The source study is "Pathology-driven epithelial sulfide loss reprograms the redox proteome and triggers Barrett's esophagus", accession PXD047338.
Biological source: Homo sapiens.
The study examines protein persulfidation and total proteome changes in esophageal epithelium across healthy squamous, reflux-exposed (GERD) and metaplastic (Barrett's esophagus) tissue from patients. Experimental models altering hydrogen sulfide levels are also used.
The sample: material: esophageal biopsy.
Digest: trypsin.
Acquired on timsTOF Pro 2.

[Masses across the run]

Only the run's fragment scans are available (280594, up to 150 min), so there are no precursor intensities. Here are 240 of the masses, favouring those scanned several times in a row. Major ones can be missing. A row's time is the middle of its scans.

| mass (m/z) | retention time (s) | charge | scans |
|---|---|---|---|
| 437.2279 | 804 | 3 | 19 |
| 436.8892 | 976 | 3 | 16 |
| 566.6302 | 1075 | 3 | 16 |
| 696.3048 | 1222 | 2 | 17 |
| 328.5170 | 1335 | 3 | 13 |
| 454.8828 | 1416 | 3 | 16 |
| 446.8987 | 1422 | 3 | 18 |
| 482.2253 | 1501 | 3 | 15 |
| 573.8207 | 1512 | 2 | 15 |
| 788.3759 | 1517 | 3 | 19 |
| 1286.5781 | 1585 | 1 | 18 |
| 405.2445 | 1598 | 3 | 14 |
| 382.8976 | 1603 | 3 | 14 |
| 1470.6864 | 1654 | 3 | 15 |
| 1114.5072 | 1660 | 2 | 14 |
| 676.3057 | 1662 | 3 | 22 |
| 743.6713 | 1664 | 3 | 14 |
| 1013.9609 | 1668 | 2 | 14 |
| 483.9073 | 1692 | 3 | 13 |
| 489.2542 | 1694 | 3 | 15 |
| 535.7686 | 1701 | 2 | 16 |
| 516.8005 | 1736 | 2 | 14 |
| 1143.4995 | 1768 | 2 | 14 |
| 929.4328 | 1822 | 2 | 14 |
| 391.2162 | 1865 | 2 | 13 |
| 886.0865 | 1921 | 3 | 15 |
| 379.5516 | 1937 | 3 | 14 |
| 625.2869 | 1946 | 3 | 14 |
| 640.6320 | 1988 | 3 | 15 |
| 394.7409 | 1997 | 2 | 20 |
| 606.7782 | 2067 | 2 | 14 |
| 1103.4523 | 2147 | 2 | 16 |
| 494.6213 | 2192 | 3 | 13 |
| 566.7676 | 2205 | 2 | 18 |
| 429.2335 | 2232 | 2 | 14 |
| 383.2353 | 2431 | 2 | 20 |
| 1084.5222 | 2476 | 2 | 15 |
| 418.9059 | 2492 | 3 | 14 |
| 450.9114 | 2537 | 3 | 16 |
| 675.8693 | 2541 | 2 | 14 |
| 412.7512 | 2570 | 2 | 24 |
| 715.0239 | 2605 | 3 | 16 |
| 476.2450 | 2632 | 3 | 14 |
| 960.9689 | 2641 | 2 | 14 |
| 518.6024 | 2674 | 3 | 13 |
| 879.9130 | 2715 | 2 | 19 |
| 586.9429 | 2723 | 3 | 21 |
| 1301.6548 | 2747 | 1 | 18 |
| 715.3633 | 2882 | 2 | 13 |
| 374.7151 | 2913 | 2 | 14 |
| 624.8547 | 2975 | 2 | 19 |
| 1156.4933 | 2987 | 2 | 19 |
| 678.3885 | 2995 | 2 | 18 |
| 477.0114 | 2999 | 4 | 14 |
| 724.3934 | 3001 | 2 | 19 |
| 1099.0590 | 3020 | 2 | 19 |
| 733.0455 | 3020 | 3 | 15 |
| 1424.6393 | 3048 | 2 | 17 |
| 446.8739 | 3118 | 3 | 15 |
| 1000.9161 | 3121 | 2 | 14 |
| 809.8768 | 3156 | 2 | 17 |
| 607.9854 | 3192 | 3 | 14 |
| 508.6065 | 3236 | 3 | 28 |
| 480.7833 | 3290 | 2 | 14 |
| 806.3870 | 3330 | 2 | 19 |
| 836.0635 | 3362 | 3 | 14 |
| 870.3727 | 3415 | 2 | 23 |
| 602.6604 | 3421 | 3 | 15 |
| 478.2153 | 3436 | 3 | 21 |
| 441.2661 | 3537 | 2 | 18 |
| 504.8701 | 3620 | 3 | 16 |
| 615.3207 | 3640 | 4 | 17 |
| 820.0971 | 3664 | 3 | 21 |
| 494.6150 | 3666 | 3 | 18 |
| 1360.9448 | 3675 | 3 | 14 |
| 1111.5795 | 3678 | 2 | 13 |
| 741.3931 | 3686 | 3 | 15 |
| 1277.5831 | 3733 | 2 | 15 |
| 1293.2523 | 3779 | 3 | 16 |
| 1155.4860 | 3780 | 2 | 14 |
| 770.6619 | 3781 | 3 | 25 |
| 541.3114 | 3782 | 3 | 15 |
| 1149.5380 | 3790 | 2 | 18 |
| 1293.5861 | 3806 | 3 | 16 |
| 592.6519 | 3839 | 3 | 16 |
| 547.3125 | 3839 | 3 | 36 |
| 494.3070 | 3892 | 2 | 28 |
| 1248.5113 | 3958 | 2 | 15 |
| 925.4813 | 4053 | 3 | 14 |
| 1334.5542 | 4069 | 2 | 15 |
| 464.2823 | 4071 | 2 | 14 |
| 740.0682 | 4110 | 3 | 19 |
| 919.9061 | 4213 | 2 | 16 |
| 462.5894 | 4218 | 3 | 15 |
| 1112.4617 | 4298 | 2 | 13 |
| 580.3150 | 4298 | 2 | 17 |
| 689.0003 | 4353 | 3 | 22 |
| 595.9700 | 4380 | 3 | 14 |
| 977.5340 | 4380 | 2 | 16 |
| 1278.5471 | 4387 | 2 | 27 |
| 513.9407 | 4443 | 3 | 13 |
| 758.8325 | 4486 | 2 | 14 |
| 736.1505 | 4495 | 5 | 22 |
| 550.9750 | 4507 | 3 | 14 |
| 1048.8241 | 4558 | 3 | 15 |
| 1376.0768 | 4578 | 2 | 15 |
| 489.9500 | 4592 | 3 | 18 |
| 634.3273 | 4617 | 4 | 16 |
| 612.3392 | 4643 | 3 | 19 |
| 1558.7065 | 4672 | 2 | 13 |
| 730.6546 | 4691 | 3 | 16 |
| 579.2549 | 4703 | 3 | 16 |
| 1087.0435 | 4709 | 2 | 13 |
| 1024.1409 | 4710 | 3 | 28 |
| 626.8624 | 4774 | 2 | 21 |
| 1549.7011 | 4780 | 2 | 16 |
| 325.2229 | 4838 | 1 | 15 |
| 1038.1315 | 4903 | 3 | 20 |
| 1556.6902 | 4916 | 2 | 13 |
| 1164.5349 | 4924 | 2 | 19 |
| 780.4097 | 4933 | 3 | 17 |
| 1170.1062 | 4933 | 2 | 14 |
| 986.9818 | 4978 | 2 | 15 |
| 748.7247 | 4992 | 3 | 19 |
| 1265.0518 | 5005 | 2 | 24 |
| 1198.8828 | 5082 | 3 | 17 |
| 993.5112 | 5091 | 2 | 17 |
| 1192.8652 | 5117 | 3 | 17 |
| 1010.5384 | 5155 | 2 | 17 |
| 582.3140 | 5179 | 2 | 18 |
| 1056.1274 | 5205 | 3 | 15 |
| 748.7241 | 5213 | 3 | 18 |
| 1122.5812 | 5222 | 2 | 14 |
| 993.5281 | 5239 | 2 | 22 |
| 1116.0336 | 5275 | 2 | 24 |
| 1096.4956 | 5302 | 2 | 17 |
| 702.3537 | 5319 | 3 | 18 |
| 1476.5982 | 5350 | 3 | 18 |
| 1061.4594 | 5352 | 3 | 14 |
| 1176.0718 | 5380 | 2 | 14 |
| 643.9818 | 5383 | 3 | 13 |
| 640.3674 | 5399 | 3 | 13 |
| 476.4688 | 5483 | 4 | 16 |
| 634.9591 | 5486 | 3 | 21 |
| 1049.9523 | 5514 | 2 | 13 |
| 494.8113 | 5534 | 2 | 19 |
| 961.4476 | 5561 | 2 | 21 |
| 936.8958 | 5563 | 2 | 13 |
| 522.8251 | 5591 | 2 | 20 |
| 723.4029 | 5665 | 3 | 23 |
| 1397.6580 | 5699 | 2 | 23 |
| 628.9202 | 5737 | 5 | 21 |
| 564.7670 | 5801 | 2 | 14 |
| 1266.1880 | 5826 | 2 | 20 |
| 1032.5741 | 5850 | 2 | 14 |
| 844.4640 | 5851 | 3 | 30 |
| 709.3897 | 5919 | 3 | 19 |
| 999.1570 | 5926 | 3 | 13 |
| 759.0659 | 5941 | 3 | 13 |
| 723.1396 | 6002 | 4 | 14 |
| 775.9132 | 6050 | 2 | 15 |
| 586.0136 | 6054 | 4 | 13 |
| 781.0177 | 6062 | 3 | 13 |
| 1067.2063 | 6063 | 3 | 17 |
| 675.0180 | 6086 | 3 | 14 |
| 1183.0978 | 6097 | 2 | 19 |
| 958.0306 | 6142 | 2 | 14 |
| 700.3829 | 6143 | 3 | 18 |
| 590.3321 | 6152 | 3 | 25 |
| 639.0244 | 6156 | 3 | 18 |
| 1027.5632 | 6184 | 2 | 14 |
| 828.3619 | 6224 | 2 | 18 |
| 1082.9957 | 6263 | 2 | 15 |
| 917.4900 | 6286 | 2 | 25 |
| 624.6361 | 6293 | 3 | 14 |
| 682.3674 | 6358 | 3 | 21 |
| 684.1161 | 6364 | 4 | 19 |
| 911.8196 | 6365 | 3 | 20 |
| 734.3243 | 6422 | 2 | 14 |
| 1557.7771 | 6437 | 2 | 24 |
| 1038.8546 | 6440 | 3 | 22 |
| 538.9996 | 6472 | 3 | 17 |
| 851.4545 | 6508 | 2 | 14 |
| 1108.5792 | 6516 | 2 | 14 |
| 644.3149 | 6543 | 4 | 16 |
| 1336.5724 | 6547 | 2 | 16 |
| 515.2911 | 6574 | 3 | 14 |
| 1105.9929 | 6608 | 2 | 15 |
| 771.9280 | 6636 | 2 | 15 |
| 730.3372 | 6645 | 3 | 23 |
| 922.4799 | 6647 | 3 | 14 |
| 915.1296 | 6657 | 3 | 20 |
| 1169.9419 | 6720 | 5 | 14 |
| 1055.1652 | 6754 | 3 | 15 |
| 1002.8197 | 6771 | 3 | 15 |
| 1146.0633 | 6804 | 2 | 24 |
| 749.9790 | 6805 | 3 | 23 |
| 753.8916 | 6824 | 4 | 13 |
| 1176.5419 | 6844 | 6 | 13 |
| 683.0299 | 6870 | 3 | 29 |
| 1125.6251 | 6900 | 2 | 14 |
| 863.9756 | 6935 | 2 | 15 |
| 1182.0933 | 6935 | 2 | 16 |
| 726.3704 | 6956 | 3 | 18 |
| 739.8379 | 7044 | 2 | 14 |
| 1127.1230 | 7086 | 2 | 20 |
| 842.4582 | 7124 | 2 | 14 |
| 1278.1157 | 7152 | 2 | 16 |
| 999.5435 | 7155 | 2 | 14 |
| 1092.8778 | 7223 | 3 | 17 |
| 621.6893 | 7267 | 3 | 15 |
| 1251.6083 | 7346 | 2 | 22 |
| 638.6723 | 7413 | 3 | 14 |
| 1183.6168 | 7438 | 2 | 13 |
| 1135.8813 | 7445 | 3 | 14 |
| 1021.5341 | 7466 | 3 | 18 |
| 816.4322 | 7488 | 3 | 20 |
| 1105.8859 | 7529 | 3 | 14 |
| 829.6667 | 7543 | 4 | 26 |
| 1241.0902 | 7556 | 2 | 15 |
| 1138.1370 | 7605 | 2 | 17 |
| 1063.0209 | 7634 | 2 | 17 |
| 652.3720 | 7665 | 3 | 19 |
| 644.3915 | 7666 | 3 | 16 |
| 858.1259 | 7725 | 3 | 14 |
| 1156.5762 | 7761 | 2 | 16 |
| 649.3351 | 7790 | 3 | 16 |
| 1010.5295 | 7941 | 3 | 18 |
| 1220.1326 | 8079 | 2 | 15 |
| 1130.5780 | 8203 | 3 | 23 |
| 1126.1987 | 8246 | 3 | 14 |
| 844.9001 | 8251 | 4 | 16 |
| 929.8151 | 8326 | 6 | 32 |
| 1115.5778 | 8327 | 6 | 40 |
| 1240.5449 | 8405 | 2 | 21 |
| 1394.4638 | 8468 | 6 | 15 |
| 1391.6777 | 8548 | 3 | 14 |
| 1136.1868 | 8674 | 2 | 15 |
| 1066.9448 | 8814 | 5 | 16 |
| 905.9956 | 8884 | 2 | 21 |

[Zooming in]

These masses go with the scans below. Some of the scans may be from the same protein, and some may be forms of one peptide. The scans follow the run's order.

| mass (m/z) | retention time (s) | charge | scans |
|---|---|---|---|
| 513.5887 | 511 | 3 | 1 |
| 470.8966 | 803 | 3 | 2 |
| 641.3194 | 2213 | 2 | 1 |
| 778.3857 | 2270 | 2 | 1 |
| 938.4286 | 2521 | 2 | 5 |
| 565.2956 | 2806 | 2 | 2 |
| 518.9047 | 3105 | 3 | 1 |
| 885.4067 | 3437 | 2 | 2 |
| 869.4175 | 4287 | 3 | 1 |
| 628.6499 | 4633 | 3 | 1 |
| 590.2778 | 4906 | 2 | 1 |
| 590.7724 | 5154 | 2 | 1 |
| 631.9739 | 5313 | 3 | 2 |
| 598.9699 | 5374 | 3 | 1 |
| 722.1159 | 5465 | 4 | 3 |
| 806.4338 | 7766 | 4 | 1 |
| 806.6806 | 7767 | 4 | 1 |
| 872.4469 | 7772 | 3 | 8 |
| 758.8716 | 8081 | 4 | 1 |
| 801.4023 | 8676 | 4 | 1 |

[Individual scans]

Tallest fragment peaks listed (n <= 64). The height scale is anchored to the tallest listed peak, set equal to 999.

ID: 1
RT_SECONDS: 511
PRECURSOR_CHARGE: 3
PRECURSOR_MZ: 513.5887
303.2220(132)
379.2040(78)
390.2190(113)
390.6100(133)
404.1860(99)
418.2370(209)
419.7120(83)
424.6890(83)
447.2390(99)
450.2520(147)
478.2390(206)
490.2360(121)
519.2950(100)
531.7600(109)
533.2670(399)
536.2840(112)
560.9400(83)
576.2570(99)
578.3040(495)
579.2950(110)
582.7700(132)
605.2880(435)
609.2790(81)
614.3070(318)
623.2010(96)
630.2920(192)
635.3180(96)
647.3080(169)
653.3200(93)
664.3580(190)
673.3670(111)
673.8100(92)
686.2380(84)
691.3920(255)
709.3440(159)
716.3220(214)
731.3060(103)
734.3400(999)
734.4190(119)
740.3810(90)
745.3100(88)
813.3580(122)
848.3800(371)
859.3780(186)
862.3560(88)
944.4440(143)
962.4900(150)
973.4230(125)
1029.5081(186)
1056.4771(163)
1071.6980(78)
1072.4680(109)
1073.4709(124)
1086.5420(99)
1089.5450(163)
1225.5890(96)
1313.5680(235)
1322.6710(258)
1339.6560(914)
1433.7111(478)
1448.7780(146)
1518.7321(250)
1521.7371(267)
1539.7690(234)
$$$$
Peak identities: [(418.2370, "y3+ +DRK"), (533.2670, "y4+ +D"), (647.3080, "y5+ +N"), (734.3400, "y6+ +S"), (848.3800, "y7+ +N"), (424.6890, "y7++"), (1089.5450, "y9+ +QI"), (1339.6560, "y11+ +LH"), (450.2520, "b4+"), (578.3040, "b5+ +Q"), (691.3920, "b6+ +I"), (630.2920, "y5-NH3+"), (716.3220, "y6-H2O+"), (944.4440, "y8-NH3+"), (605.2880, "y10-NH3++"), (1322.6710, "y11-NH3+"), (673.3670, "b6-H2O+")]
Best match: AQLHQINSNDDRK, confident
Source protein: Calcium-activated chloride channel regulator 2 (CLCA2, Q9UQC9)

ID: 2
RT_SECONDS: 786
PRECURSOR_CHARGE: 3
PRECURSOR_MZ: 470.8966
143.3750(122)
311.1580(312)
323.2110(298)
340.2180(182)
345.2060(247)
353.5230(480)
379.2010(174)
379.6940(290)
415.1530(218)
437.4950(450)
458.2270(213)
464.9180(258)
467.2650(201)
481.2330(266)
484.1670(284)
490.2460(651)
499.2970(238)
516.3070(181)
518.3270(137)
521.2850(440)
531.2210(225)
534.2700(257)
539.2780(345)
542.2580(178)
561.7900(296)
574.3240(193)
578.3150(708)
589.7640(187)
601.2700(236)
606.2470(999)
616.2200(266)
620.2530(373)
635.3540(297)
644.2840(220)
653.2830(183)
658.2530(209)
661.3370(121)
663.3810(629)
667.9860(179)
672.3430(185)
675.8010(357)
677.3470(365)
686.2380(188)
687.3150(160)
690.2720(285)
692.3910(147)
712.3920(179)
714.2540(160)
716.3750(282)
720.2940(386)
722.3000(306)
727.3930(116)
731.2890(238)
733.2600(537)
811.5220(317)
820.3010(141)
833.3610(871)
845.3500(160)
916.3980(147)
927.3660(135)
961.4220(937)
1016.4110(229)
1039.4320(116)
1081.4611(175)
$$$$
Peak identities: [(606.2470, "y5+"), (720.2940, "y6+ +N"), (833.3610, "y7+ +I"), (961.4220, "y8+ +Q"), (578.3150, "b5+"), (1081.4611, "y9-NH3+")]
Best match: AQLHQINSNDDR, probable
Source protein: Calcium-activated chloride channel regulator 2 (CLCA2, Q9UQC9)

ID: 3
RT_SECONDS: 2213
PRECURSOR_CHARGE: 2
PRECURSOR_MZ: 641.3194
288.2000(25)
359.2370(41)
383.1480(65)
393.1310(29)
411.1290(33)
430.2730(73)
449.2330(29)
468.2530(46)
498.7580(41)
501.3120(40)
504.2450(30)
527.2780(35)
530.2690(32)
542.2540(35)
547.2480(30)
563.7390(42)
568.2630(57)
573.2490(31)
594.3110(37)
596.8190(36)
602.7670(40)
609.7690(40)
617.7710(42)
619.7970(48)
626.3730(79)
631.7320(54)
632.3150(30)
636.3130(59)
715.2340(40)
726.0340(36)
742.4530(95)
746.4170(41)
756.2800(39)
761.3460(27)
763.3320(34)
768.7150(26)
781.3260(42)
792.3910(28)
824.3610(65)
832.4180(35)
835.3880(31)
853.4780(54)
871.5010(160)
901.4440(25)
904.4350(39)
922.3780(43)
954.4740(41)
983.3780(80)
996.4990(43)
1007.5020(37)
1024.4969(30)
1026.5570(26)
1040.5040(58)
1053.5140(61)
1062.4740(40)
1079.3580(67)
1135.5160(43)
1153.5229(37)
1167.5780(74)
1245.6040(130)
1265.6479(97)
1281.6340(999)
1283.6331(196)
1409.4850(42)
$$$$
Peak identities: [(359.2370, "y3+ +LAR"), (430.2730, "y4+ +A"), (501.3120, "y5+ +A"), (742.4530, "y7+ +LQ"), (871.5010, "y8+ +E"), (1024.4969, "y9+ +E[Cation:Al]"), (1153.5229, "y10+ +E"), (781.3260, "b6+"), (853.4780, "y8-H2O+"), (504.2450, "y9-NH3++"), (1135.5160, "y10-H2O+"), (568.2630, "y10-H2O++"), (393.1310, "b3-H2O+"), (383.1480, "a3+"), (632.3150, "prec-H2O++"), (1281.6340, "prec+")]
Best match: KEEELQAALAR, carrying an aluminium ion in place of three protons (+23.958 Da) at an undetermined site, probable
Source protein: Myosin-9 (MYH9, P35579) (or a close relative)

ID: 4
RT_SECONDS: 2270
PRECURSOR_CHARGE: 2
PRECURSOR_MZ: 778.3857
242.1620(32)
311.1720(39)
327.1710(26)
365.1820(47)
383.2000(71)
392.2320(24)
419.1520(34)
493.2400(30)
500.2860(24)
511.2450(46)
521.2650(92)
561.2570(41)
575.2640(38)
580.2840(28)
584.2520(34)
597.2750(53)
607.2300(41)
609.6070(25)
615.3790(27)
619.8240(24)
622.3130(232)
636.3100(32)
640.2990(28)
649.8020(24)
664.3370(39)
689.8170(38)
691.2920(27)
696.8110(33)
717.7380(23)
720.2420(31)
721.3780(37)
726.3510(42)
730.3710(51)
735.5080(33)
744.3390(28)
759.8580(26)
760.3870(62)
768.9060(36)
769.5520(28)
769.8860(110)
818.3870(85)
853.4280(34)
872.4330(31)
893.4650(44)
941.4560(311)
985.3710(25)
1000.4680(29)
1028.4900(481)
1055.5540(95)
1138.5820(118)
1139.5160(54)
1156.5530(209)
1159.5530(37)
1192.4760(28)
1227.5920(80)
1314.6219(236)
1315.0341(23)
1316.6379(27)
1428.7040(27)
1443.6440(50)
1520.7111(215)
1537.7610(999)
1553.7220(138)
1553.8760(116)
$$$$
Peak identities: [(521.2650, "y5+"), (622.3130, "y6+ +T"), (721.3780, "y7+ +V"), (941.4560, "y9+ +YG"), (1028.4900, "y10+ +S"), (1156.5530, "y11+ +Q"), (1227.5920, "y12+ +A"), (1314.6219, "y13+ +S"), (760.3870, "y8-H2O+"), (1139.5160, "y11-NH3+"), (311.1720, "b3-H2O+"), (511.2450, "b5-NH3+")]
Best match: QLSAQSYGVTSSTAR, confident
Source protein: Nuclear pore complex protein Nup153 (NUP153, P49790)

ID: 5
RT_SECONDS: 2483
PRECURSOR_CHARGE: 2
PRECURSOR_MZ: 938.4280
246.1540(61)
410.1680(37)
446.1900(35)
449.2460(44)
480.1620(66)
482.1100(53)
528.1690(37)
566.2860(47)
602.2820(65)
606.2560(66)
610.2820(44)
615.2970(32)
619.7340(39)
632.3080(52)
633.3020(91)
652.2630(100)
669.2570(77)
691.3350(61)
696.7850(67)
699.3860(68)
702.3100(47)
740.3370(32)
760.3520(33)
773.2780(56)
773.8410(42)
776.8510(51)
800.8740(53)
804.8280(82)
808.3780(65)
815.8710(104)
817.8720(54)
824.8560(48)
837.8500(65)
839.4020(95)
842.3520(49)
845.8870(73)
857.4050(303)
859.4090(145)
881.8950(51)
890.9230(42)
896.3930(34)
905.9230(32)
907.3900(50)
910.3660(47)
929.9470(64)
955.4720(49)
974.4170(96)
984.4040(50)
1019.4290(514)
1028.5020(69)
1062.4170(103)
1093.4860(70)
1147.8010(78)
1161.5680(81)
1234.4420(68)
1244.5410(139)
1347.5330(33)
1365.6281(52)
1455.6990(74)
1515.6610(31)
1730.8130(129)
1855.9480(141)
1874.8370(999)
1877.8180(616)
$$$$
Peak identities: [(410.1680, "y3+ +YNN"), (1019.4290, "y9+"), (1244.5410, "y11+ +PQ"), (632.3080, "b5+"), (857.4050, "b7+ +PQ"), (1365.6281, "b12+"), (808.3780, "y14-NH3++"), (839.4020, "b7-H2O+"), (610.2820, "b11-H2O++")]
Best match: ENM[Oxidation]KLPQPPEGQTYNN, probable
Source protein: Ubiquitin-conjugating enzyme E2 variant 2 (UBE2V2, Q15819)

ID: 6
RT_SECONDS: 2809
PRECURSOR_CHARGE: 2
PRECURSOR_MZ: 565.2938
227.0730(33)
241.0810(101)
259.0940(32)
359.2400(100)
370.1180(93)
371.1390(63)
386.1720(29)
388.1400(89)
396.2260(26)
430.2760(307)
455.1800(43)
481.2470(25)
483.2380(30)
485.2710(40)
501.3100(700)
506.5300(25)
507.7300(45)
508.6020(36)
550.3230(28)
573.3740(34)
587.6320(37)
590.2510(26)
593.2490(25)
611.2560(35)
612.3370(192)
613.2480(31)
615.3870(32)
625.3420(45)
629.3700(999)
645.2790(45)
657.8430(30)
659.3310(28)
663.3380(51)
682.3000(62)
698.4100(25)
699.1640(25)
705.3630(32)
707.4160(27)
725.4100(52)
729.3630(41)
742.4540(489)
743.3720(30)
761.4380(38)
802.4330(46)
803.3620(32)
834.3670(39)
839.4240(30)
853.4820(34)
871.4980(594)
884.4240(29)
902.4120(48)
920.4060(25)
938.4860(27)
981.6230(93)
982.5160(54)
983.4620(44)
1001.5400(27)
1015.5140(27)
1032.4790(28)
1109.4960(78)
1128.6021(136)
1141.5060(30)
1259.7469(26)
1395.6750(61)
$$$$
Compared with scan 3, the neutral mass is about 152.05 Da lighter. Shared peaks include scan 3's y3+, y4+, y5+, y7+ and y8+.
Peak identities: [(359.2400, "y3+ +LAR"), (430.2760, "y4+ +A"), (501.3100, "y5+ +A"), (629.3700, "y6+ +Q"), (742.4540, "y7+ +L"), (871.4980, "y8+ +E"), (259.0940, "b2+ +EE"), (388.1400, "b3+ +E"), (884.4240, "b8+"), (612.3370, "y6-NH3+"), (853.4820, "y8-H2O+"), (982.5160, "y9-H2O+"), (241.0810, "b2-H2O+"), (370.1180, "b3-H2O+"), (611.2560, "b5-H2O+"), (682.3000, "b6-H2O+")]
Best match: EEELQAALAR, confident
Source protein: Myosin-9 (MYH9, P35579) (or a close relative)

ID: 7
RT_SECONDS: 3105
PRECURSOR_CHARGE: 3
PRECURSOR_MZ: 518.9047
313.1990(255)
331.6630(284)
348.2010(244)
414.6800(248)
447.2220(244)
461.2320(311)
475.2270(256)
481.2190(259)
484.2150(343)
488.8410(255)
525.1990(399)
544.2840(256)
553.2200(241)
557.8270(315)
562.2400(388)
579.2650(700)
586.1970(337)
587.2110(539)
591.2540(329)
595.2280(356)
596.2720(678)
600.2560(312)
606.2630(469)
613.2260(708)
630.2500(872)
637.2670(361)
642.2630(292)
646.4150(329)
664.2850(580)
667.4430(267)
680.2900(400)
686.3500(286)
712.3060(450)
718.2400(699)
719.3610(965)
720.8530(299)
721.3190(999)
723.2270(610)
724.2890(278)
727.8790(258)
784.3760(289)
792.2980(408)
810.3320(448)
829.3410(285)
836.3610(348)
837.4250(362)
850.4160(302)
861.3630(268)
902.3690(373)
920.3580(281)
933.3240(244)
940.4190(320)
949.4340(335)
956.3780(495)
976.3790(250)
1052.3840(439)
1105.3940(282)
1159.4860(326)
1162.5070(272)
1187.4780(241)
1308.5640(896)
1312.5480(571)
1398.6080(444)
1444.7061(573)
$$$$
Peak identities: [(606.2630, "y5+"), (719.3610, "y6+ +L"), (721.3190, "y12++"), (579.2650, "b5+"), (836.3610, "b7+ +EQ"), (949.4340, "b8+ +L"), (712.3060, "y12-H2O++"), (562.2400, "b5-NH3+")]
Best match: IAQLEEQLDNETK + an aluminium ion in place of three protons (+23.958 Da) (site open), unlikely
Source protein: Myosin-9 (MYH9, P35579), if the peptide is right

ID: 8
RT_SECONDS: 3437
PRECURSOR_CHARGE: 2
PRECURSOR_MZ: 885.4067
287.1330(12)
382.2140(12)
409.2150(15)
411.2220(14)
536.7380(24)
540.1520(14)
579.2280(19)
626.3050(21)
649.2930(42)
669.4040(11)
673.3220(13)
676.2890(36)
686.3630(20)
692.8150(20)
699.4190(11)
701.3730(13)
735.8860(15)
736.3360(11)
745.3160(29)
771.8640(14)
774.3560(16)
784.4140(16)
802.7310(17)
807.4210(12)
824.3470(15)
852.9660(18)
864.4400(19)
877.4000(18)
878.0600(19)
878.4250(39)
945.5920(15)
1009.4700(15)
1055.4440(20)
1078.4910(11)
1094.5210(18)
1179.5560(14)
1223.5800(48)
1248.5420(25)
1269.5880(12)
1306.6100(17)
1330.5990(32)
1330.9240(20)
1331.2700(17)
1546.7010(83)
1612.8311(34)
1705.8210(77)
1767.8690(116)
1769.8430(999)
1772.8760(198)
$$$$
Peak identities: [(409.2150, "y3+ +FDK"), (1094.5210, "y9+"), (1223.5800, "y10+ +E"), (287.1330, "b3+ +SAQ"), (676.2890, "b6+ +IM[Oxidation]E"), (1248.5420, "b11+"), (1306.6100, "y11-CH4SO+"), (382.2140, "b4-H2O+"), (745.3160, "b7-H2O+")]
Best match: SAQIM[Oxidation]ESQYGHLFDK, probable
Source protein: MAGUK p55 subfamily member 7 (MPP7, Q5T2T1)

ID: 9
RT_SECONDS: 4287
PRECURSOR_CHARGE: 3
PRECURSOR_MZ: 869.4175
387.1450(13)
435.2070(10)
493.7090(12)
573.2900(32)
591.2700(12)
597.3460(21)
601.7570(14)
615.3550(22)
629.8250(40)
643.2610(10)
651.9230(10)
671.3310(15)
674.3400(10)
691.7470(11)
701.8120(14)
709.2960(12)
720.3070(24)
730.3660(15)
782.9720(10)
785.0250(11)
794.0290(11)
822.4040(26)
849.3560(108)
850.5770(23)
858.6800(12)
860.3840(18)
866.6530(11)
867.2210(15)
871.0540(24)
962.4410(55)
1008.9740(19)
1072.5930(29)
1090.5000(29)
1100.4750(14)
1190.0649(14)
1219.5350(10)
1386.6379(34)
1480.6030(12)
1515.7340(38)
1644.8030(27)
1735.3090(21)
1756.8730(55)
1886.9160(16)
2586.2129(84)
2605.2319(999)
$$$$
Peak identities: [(591.2700, "y5+"), (720.3070, "y6+ +E"), (849.3560, "y7+ +E"), (962.4410, "y8+ +L"), (1090.5000, "y9+ +Q"), (1219.5350, "y10+ +E"), (1515.7340, "b12+"), (822.4040, "b13++ +Q"), (1756.8730, "b14+ +L"), (601.7570, "y10-NH3++"), (2605.2319, "prec+")]
Best match: KKM[Oxidation]QQNIQELEEQLEEEESAR with an M+1 precursor, likely; alternatively KKM[Oxidation]QQNIQ[Deamidated]ELEEQLEEEESAR, unlikely; alternatively KKM[Oxidation]QQN[Deamidated]IQELEEQLEEEESAR, unlikely
Source protein: Myosin-9 (MYH9, P35579), if the peptide is right

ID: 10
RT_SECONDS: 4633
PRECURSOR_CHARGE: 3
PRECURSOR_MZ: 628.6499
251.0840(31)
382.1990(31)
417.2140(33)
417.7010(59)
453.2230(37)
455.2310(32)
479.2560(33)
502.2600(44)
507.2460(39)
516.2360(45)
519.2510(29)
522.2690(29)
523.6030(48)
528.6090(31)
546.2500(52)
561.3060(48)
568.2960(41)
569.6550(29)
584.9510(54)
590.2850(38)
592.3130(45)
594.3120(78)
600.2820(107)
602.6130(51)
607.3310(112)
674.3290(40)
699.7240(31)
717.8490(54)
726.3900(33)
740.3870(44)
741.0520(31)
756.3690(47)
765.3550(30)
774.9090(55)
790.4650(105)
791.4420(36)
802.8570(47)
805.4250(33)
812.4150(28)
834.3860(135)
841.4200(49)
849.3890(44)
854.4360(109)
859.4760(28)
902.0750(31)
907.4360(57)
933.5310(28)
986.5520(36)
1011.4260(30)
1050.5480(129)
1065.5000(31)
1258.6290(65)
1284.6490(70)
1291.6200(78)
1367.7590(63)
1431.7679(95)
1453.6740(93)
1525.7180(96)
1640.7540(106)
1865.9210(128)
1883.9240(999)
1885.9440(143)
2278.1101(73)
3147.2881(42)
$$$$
Peak identities: [(854.4360, "y7+"), (1050.5480, "y9+ +PV"), (594.3120, "y10++ +H"), (1284.6490, "y11+ +P"), (1431.7679, "y12+ +F"), (523.6030, "y13+++ +H"), (600.2820, "b5+"), (834.3860, "b7+ +PH"), (417.7010, "b7++"), (1453.6740, "b12+")]
Best match: DSLHFPHPVM[Oxidation]IYANVK, probable
Source protein: Calcium-activated chloride channel regulator 2 (CLCA2, Q9UQC9)

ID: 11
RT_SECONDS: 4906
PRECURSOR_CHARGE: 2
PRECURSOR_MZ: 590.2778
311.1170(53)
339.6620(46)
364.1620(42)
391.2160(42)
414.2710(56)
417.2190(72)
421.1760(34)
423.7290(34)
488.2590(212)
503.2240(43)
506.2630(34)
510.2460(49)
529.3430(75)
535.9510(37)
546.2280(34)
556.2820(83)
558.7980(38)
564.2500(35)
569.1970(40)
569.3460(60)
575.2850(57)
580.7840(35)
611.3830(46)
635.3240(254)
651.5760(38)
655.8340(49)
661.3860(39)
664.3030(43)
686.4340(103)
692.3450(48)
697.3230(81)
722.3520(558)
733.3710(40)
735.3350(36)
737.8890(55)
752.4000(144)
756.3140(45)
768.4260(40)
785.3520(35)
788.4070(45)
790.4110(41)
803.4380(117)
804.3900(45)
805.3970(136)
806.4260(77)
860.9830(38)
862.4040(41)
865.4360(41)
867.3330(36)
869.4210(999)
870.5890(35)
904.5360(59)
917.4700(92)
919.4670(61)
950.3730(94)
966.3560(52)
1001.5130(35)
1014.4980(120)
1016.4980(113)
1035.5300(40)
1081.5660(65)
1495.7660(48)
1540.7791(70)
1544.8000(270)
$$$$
Peak identities: [(417.2190, "y4+"), (488.2590, "y5+ +A"), (635.3240, "y6+ +F"), (722.3520, "y7+ +S"), (869.4210, "y8+ +F"), (1016.4980, "y9+ +F")]
Best match: YFFSFAANGR, confident
Source protein: Calcium-activated chloride channel regulator 2 (CLCA2, Q9UQC9)

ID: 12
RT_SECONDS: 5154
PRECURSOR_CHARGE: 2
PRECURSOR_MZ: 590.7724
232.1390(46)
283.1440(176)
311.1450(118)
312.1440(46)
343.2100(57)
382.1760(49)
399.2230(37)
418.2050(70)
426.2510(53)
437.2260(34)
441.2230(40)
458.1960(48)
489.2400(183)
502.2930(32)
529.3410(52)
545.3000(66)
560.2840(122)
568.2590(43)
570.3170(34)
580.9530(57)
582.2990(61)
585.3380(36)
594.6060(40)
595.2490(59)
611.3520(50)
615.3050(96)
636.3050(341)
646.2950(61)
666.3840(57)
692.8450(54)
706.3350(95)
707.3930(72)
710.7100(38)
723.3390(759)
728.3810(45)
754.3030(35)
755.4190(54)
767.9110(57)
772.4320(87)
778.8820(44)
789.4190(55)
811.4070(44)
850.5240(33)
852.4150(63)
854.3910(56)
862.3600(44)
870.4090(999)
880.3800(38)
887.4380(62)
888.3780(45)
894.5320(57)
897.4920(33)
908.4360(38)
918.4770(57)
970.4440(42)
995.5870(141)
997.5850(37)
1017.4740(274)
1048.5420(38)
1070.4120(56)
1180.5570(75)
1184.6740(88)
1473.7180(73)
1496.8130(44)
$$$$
Compared with scan 11, the neutral mass is about 0.99 Da heavier. Shifted by that mass: scan 11's y4+ to 418.2050, y5+ to 489.2400, y6+ to 636.3050, y7+ to 723.3390, y8+ to 870.4090.
Peak identities: [(232.1390, "y2+ +GR"), (418.2050, "y4+ +AN[Deamidated]"), (489.2400, "y5+ +A"), (636.3050, "y6+ +F"), (723.3390, "y7+ +S"), (870.4090, "y8+ +F"), (1017.4740, "y9+ +F"), (283.1440, "a2+"), (382.1760, "internal FFS")]
Best match: YFFSFAAN[Deamidated]GR, probable
Source protein: Calcium-activated chloride channel regulator 2 (CLCA2, Q9UQC9)

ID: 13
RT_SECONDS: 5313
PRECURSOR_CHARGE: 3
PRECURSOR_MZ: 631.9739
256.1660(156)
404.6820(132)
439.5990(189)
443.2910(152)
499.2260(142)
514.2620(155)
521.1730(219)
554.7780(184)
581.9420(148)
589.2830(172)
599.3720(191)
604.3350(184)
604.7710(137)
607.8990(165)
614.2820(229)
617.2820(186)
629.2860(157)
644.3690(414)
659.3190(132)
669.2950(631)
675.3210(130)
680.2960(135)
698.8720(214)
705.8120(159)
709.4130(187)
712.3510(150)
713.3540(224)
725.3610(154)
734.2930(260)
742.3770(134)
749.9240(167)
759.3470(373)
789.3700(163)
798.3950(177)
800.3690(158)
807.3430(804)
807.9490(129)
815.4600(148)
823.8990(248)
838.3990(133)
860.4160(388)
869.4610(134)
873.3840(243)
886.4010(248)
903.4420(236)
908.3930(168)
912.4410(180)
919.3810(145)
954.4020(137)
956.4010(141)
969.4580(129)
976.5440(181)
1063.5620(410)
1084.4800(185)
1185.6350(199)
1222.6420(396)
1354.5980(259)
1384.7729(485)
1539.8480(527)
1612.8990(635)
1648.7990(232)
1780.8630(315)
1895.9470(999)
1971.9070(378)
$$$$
Peak identities: no assignments
Best match: unidentified

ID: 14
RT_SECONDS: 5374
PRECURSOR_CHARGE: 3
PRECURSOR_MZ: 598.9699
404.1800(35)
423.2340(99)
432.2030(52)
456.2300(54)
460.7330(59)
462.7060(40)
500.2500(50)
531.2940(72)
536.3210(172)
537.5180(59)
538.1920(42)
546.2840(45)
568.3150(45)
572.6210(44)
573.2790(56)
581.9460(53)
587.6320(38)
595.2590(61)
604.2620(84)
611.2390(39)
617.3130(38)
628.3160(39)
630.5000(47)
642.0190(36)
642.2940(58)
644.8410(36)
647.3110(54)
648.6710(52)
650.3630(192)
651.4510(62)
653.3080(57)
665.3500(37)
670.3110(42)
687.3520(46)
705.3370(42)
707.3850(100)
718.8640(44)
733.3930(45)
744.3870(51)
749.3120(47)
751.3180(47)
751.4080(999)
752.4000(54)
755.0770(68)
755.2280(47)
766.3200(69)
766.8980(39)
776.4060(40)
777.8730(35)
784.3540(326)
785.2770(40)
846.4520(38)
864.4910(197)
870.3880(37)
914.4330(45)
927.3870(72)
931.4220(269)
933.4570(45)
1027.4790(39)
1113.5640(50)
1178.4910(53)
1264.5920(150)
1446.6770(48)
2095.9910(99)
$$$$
Peak identities: [(423.2340, "y3+ +TFR"), (536.3210, "y4+ +L"), (650.3630, "y5+ +N"), (751.4080, "y6+ +T"), (864.4910, "y7+ +I"), (670.3110, "b5+"), (784.3540, "b6+ +N"), (931.4220, "b7+ +F"), (573.2790, "b9++ +IT"), (733.3930, "y6-H2O+"), (1027.4790, "b8-NH3+")]
Best match: KYYTNNFITNLTFR, confident
Source protein: Calcium-activated chloride channel regulator 2 (CLCA2, Q9UQC9)

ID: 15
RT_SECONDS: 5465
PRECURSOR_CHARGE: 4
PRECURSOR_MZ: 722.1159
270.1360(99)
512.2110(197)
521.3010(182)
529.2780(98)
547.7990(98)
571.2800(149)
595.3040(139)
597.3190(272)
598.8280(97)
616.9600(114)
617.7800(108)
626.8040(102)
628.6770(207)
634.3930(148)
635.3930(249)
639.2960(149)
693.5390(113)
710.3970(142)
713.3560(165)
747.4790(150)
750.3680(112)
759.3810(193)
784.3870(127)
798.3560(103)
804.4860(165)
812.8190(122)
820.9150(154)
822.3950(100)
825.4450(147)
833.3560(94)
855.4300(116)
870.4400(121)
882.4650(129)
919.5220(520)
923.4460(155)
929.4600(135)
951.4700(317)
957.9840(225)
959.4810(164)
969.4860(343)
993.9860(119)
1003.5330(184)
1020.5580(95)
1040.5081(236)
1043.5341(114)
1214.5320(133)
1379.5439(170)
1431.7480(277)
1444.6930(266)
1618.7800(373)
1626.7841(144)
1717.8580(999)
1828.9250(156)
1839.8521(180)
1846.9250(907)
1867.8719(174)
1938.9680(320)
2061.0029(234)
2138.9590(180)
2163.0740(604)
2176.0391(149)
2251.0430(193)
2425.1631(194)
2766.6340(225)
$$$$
Peak identities: [(521.3010, "y4+"), (634.3930, "y5+ +I"), (747.4790, "y6+ +L"), (804.4860, "y7+ +G"), (919.5220, "y8+ +N[Deamidated]"), (1020.5580, "y9+ +T"), (759.3810, "y14++"), (1618.7800, "y15+ +T"), (1717.8580, "y16+ +V"), (923.4460, "y17++ +Q"), (2061.0029, "y20+ +GSA"), (2176.0391, "y21+ +D"), (597.3190, "b5+"), (710.3970, "b6+ +L"), (825.4450, "b7+ +D"), (882.4650, "b8+ +G"), (969.4860, "b9+ +S"), (1040.5081, "b10+ +A"), (2138.9590, "b21+"), (1003.5330, "y9-NH3+"), (750.3680, "y14-H2O++"), (1828.9250, "y17-NH3+"), (993.9860, "y19-NH3++"), (951.4700, "b9-H2O+")]
Best match: KIEPELDGSAQVTSHDASTN[Deamidated]GLINFIK, confident
Source protein: Glucose-6-phosphate isomerase (GPI, P06744)

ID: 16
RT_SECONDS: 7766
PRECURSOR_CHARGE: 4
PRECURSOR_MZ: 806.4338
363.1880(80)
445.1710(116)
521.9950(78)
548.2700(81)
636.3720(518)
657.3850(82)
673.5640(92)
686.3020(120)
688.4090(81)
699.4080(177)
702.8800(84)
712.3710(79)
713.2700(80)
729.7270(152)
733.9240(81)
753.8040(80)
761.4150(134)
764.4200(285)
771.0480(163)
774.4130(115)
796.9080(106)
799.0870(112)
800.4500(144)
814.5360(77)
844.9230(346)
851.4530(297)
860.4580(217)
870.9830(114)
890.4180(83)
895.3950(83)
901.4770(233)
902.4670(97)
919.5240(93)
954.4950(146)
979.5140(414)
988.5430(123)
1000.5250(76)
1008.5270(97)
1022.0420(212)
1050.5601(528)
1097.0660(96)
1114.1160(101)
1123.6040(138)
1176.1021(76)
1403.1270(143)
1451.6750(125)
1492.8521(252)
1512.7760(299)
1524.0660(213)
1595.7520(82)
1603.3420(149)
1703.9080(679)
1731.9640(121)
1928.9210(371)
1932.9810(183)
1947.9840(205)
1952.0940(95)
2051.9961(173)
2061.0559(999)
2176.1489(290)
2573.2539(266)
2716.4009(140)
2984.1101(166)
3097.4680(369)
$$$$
Peak identities: [(636.3720, "y6+"), (764.4200, "y7+ +Q"), (851.4530, "y8+ +S"), (979.5140, "y9+ +Q"), (1050.5601, "y10+ +A"), (796.9080, "b14++"), (844.9230, "b15-NH3++"), (901.4770, "b16-NH3++"), (1022.0420, "b18-NH3++"), (1114.1160, "b20-NH3++")]
Best match: EVNGIPVEDKRPEEIIQILAQSQGAITFK, possible
Source protein: MAGUK p55 subfamily member 7 (MPP7, Q5T2T1), if the peptide is right

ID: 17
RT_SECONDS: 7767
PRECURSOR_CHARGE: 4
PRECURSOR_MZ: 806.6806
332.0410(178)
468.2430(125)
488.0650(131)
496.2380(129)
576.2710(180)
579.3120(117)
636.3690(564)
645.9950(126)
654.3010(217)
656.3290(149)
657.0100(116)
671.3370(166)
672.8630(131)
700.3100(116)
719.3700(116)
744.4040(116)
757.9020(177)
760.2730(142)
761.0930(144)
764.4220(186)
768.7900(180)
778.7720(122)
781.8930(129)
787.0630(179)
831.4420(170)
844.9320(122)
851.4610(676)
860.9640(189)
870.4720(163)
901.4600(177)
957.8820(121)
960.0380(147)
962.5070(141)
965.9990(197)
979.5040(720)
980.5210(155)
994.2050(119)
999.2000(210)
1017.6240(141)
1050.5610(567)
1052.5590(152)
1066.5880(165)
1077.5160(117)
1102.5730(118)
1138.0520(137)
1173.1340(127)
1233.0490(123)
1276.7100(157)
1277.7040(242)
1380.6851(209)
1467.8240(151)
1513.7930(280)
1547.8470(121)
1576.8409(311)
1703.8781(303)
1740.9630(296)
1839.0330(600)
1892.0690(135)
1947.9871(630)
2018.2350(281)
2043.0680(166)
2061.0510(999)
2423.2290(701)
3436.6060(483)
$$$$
Peak identities: [(636.3690, "y6+"), (764.4220, "y7+ +Q"), (851.4610, "y8+ +S"), (979.5040, "y9+ +Q"), (1050.5610, "y10+ +A"), (1276.7100, "y12+ +IL"), (999.2000, "y27+++"), (1547.8470, "y28++ +V"), (1947.9871, "b17+"), (2061.0510, "b18+ +I"), (962.5070, "y9-NH3+"), (496.2380, "b5-H2O+"), (844.9320, "b15-H2O++"), (901.4600, "b16-H2O++"), (965.9990, "b17-NH3++"), (2043.0680, "b18-H2O+"), (1277.7040, "y12+ isotope")]
Best match: EVN[Deamidated]GIPVEDKRPEEIIQILAQSQGAITFK, probable
Source protein: MAGUK p55 subfamily member 7 (MPP7, Q5T2T1)

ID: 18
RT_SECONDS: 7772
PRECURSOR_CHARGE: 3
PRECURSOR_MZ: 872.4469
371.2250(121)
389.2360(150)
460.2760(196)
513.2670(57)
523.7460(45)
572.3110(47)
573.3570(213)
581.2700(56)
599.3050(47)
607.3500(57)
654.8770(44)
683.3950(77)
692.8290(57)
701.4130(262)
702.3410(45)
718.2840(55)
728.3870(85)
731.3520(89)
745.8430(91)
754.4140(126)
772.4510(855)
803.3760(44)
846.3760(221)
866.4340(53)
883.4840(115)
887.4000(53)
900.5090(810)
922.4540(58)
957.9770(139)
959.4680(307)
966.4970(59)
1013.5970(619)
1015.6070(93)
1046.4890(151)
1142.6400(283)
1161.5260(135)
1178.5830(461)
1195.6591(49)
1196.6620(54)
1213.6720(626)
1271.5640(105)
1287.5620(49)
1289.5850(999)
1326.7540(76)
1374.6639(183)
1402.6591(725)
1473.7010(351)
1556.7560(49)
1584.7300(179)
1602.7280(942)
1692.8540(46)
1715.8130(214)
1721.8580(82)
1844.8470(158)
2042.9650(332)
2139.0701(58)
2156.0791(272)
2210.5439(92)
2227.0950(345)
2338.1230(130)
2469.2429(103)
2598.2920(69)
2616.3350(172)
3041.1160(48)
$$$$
Peak identities: [(389.2360, "y3+ +ELK"), (460.2760, "y4+ +A"), (573.3570, "y5+ +I"), (701.4130, "y6+ +Q"), (772.4510, "y7+ +A"), (900.5090, "y8+ +Q"), (1013.5970, "y9+ +L"), (1142.6400, "y10+ +E"), (1213.6720, "y11+ +A"), (607.3500, "y11++"), (1326.7540, "y12+ +I"), (371.2250, "b3+ +KLE"), (731.3520, "b7+"), (846.3760, "b8+ +D"), (959.4680, "b9+ +L"), (1046.4890, "b10+ +S"), (523.7460, "b10++"), (1161.5260, "b11+ +D"), (581.2700, "b11++"), (1289.5850, "b12+ +Q"), (1402.6591, "b13+ +I"), (1473.7010, "b14+ +A"), (1602.7280, "b15+ +E"), (1715.8130, "b16+ +L"), (922.4540, "b17++ +Q"), (957.9770, "b18++ +A"), (2042.9650, "b19+ +Q"), (2156.0791, "b20+ +I"), (2227.0950, "b21+ +A"), (1178.5830, "b22++ +E"), (2469.2429, "b23+ +L"), (683.3950, "y6-H2O+"), (883.4840, "y8-NH3+"), (1195.6591, "y11-H2O+"), (1196.6620, "y11-NH3+"), (654.8770, "y12-H2O++"), (1271.5640, "b12-H2O+"), (692.8290, "b13-H2O++"), (1584.7300, "b15-H2O+"), (2139.0701, "b20-NH3+"), (2338.1230, "b22-H2O+"), (1374.6639, "a13+"), (866.4340, "prec-H2O+++")]
Best match: KLEGDSTDLSDQIAELQAQIAELK, confident
Source protein: Myosin-9 (MYH9, P35579)

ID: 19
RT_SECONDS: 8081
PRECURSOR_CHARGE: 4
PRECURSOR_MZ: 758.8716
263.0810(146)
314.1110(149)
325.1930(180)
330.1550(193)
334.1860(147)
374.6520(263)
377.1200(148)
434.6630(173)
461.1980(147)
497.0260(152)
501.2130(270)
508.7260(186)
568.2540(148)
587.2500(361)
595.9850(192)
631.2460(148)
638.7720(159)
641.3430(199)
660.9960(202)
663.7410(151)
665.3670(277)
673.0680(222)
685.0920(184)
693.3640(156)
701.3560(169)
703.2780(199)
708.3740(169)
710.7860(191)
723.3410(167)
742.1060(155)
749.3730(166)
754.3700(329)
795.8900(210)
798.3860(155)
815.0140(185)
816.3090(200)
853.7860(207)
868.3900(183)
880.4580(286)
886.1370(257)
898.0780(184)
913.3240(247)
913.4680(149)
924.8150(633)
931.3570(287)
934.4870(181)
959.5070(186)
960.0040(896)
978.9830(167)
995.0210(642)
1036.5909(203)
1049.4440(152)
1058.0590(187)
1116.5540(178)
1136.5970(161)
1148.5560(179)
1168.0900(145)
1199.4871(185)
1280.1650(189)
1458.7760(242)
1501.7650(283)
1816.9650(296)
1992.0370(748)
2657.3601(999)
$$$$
Peak identities: [(1036.5909, "y8+"), (795.8900, "y13++"), (1816.9650, "y15+ +LL"), (959.5070, "y16++ +T"), (995.0210, "y17++ +A"), (1280.1650, "y22++"), (853.7860, "y22+++"), (886.1370, "y23+++ +P"), (377.1200, "b3+ +NM[Oxidation]D"), (587.2500, "b5+ +PL"), (816.3090, "b7+ +ND"), (931.3570, "b8+ +N[Deamidated]"), (913.3240, "b8-H2O+"), (1199.4871, "b11-NH3+"), (754.3700, "prec-H2O++++")]
Best match: NM[Oxidation]DPLNDN[Deamidated]IATLLHQSSDKFVSELWK, possible; alternatively NM[Oxidation]DPLN[Deamidated]DNIATLLHQSSDKFVSELWK, unlikely; alternatively NM[Oxidation]DPLNDNIATLLHQSSDKFVSELWK with an M+1 precursor, unlikely
Source protein: Myosin-9 (MYH9, P35579), if the peptide is right

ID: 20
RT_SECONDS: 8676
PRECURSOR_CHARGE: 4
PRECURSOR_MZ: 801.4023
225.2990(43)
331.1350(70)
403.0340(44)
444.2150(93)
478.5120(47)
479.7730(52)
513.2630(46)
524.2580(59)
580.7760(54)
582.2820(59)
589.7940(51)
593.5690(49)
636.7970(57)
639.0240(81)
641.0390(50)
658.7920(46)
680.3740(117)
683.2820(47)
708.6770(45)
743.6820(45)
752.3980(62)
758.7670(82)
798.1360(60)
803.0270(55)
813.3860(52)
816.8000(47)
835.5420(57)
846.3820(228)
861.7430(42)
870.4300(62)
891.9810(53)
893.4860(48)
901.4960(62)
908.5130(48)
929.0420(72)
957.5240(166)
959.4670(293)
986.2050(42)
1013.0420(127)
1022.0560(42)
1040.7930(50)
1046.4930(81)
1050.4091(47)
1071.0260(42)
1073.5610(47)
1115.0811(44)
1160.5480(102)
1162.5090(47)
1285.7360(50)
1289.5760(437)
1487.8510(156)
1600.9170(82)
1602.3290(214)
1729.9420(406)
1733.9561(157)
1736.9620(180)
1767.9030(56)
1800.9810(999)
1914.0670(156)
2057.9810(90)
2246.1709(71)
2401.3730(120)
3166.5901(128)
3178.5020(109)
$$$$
Against scan 18, this peptide measures about 587.26 Da heavier. Recurring here: scan 18's b8+, b9+, b10+ and b12+.
Peak identities: [(680.3740, "y12++"), (1600.9170, "y14+ +LQ"), (1729.9420, "y15+ +E"), (1800.9810, "y16+ +A"), (1914.0670, "y17+ +I"), (957.5240, "y17++"), (846.3820, "b8+"), (959.4670, "b9+ +L"), (1046.4930, "b10+ +S"), (1289.5760, "b12+ +DQ"), (479.7730, "y8-H2O++"), (891.9810, "y16-H2O++"), (1013.0420, "y18-NH3++")]
Best match: KLEGDSTDLSDQIAELQAQIAELKM[Oxidation]QLAK, probable
Source protein: Myosin-9 (MYH9, P35579)

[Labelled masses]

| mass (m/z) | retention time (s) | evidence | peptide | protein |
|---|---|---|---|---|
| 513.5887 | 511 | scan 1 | AQLHQINSNDDRK | CLCA2 |
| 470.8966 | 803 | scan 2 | AQLHQINSNDDR | CLCA2 |
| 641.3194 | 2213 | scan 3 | KEEELQAALAR plus an aluminium ion in place of three protons (+23.958 Da), site not determined | MYH9 (or a close relative) |
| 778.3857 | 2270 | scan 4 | QLSAQSYGVTSSTAR | NUP153 |
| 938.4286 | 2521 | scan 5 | ENM[Oxidation]KLPQPPEGQTYNN | UBE2V2 |
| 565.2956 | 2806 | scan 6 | EEELQAALAR | MYH9 (or a close relative) |
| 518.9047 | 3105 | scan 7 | IAQLEEQLDNETK plus an aluminium ion in place of three protons (+23.958 Da), site not determined (only a guess) | MYH9, if the peptide is right |
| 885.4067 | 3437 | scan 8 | SAQIM[Oxidation]ESQYGHLFDK | MPP7 |
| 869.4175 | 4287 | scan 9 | KKM[Oxidation]QQNIQELEEQLEEEESAR with an M+1 precursor (uncertain) | MYH9, if the peptide is right |
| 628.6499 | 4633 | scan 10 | DSLHFPHPVM[Oxidation]IYANVK | CLCA2 |
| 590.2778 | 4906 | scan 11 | YFFSFAANGR | CLCA2 |
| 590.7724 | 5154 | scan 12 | YFFSFAAN[Deamidated]GR | CLCA2 |
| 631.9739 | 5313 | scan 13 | unassigned | - |
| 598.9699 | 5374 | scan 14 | KYYTNNFITNLTFR | CLCA2 |
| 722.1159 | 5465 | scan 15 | KIEPELDGSAQVTSHDASTN[Deamidated]GLINFIK | GPI |
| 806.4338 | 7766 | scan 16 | EVNGIPVEDKRPEEIIQILAQSQGAITFK (uncertain) | MPP7, if the peptide is right |
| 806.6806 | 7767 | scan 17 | EVN[Deamidated]GIPVEDKRPEEIIQILAQSQGAITFK | MPP7 |
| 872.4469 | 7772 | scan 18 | KLEGDSTDLSDQIAELQAQIAELK | MYH9 |
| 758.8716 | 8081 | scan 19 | NM[Oxidation]DPLNDN[Deamidated]IATLLHQSSDKFVSELWK (only a guess) | MYH9, if the peptide is right |
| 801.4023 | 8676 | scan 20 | KLEGDSTDLSDQIAELQAQIAELKM[Oxidation]QLAK | MYH9 |

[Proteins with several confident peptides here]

- Scans 1, 2, 10, 11, 12 and 14: 5 peptides of Calcium-activated chloride channel regulator 2 (CLCA2, Q9UQC9). These scans cover residues 362-374, 547-560, 614-629 and 675-684 of its 943 residues.
- Scans 3, 6, 18 and 20: 4 peptides of Myosin-9 (MYH9, P35579). These scans cover residues 1052-1091 of its 1960 residues. 2 of the peptides could also come from a close relative. Scans 7, 9 and 19 may belong here too.
- Scans 8 and 17: 2 peptides of MAGUK p55 subfamily member 7 (MPP7, Q5T2T1). These scans cover residues 187-215 and 527-541 of its 576 residues. Scan 16 may belong here too.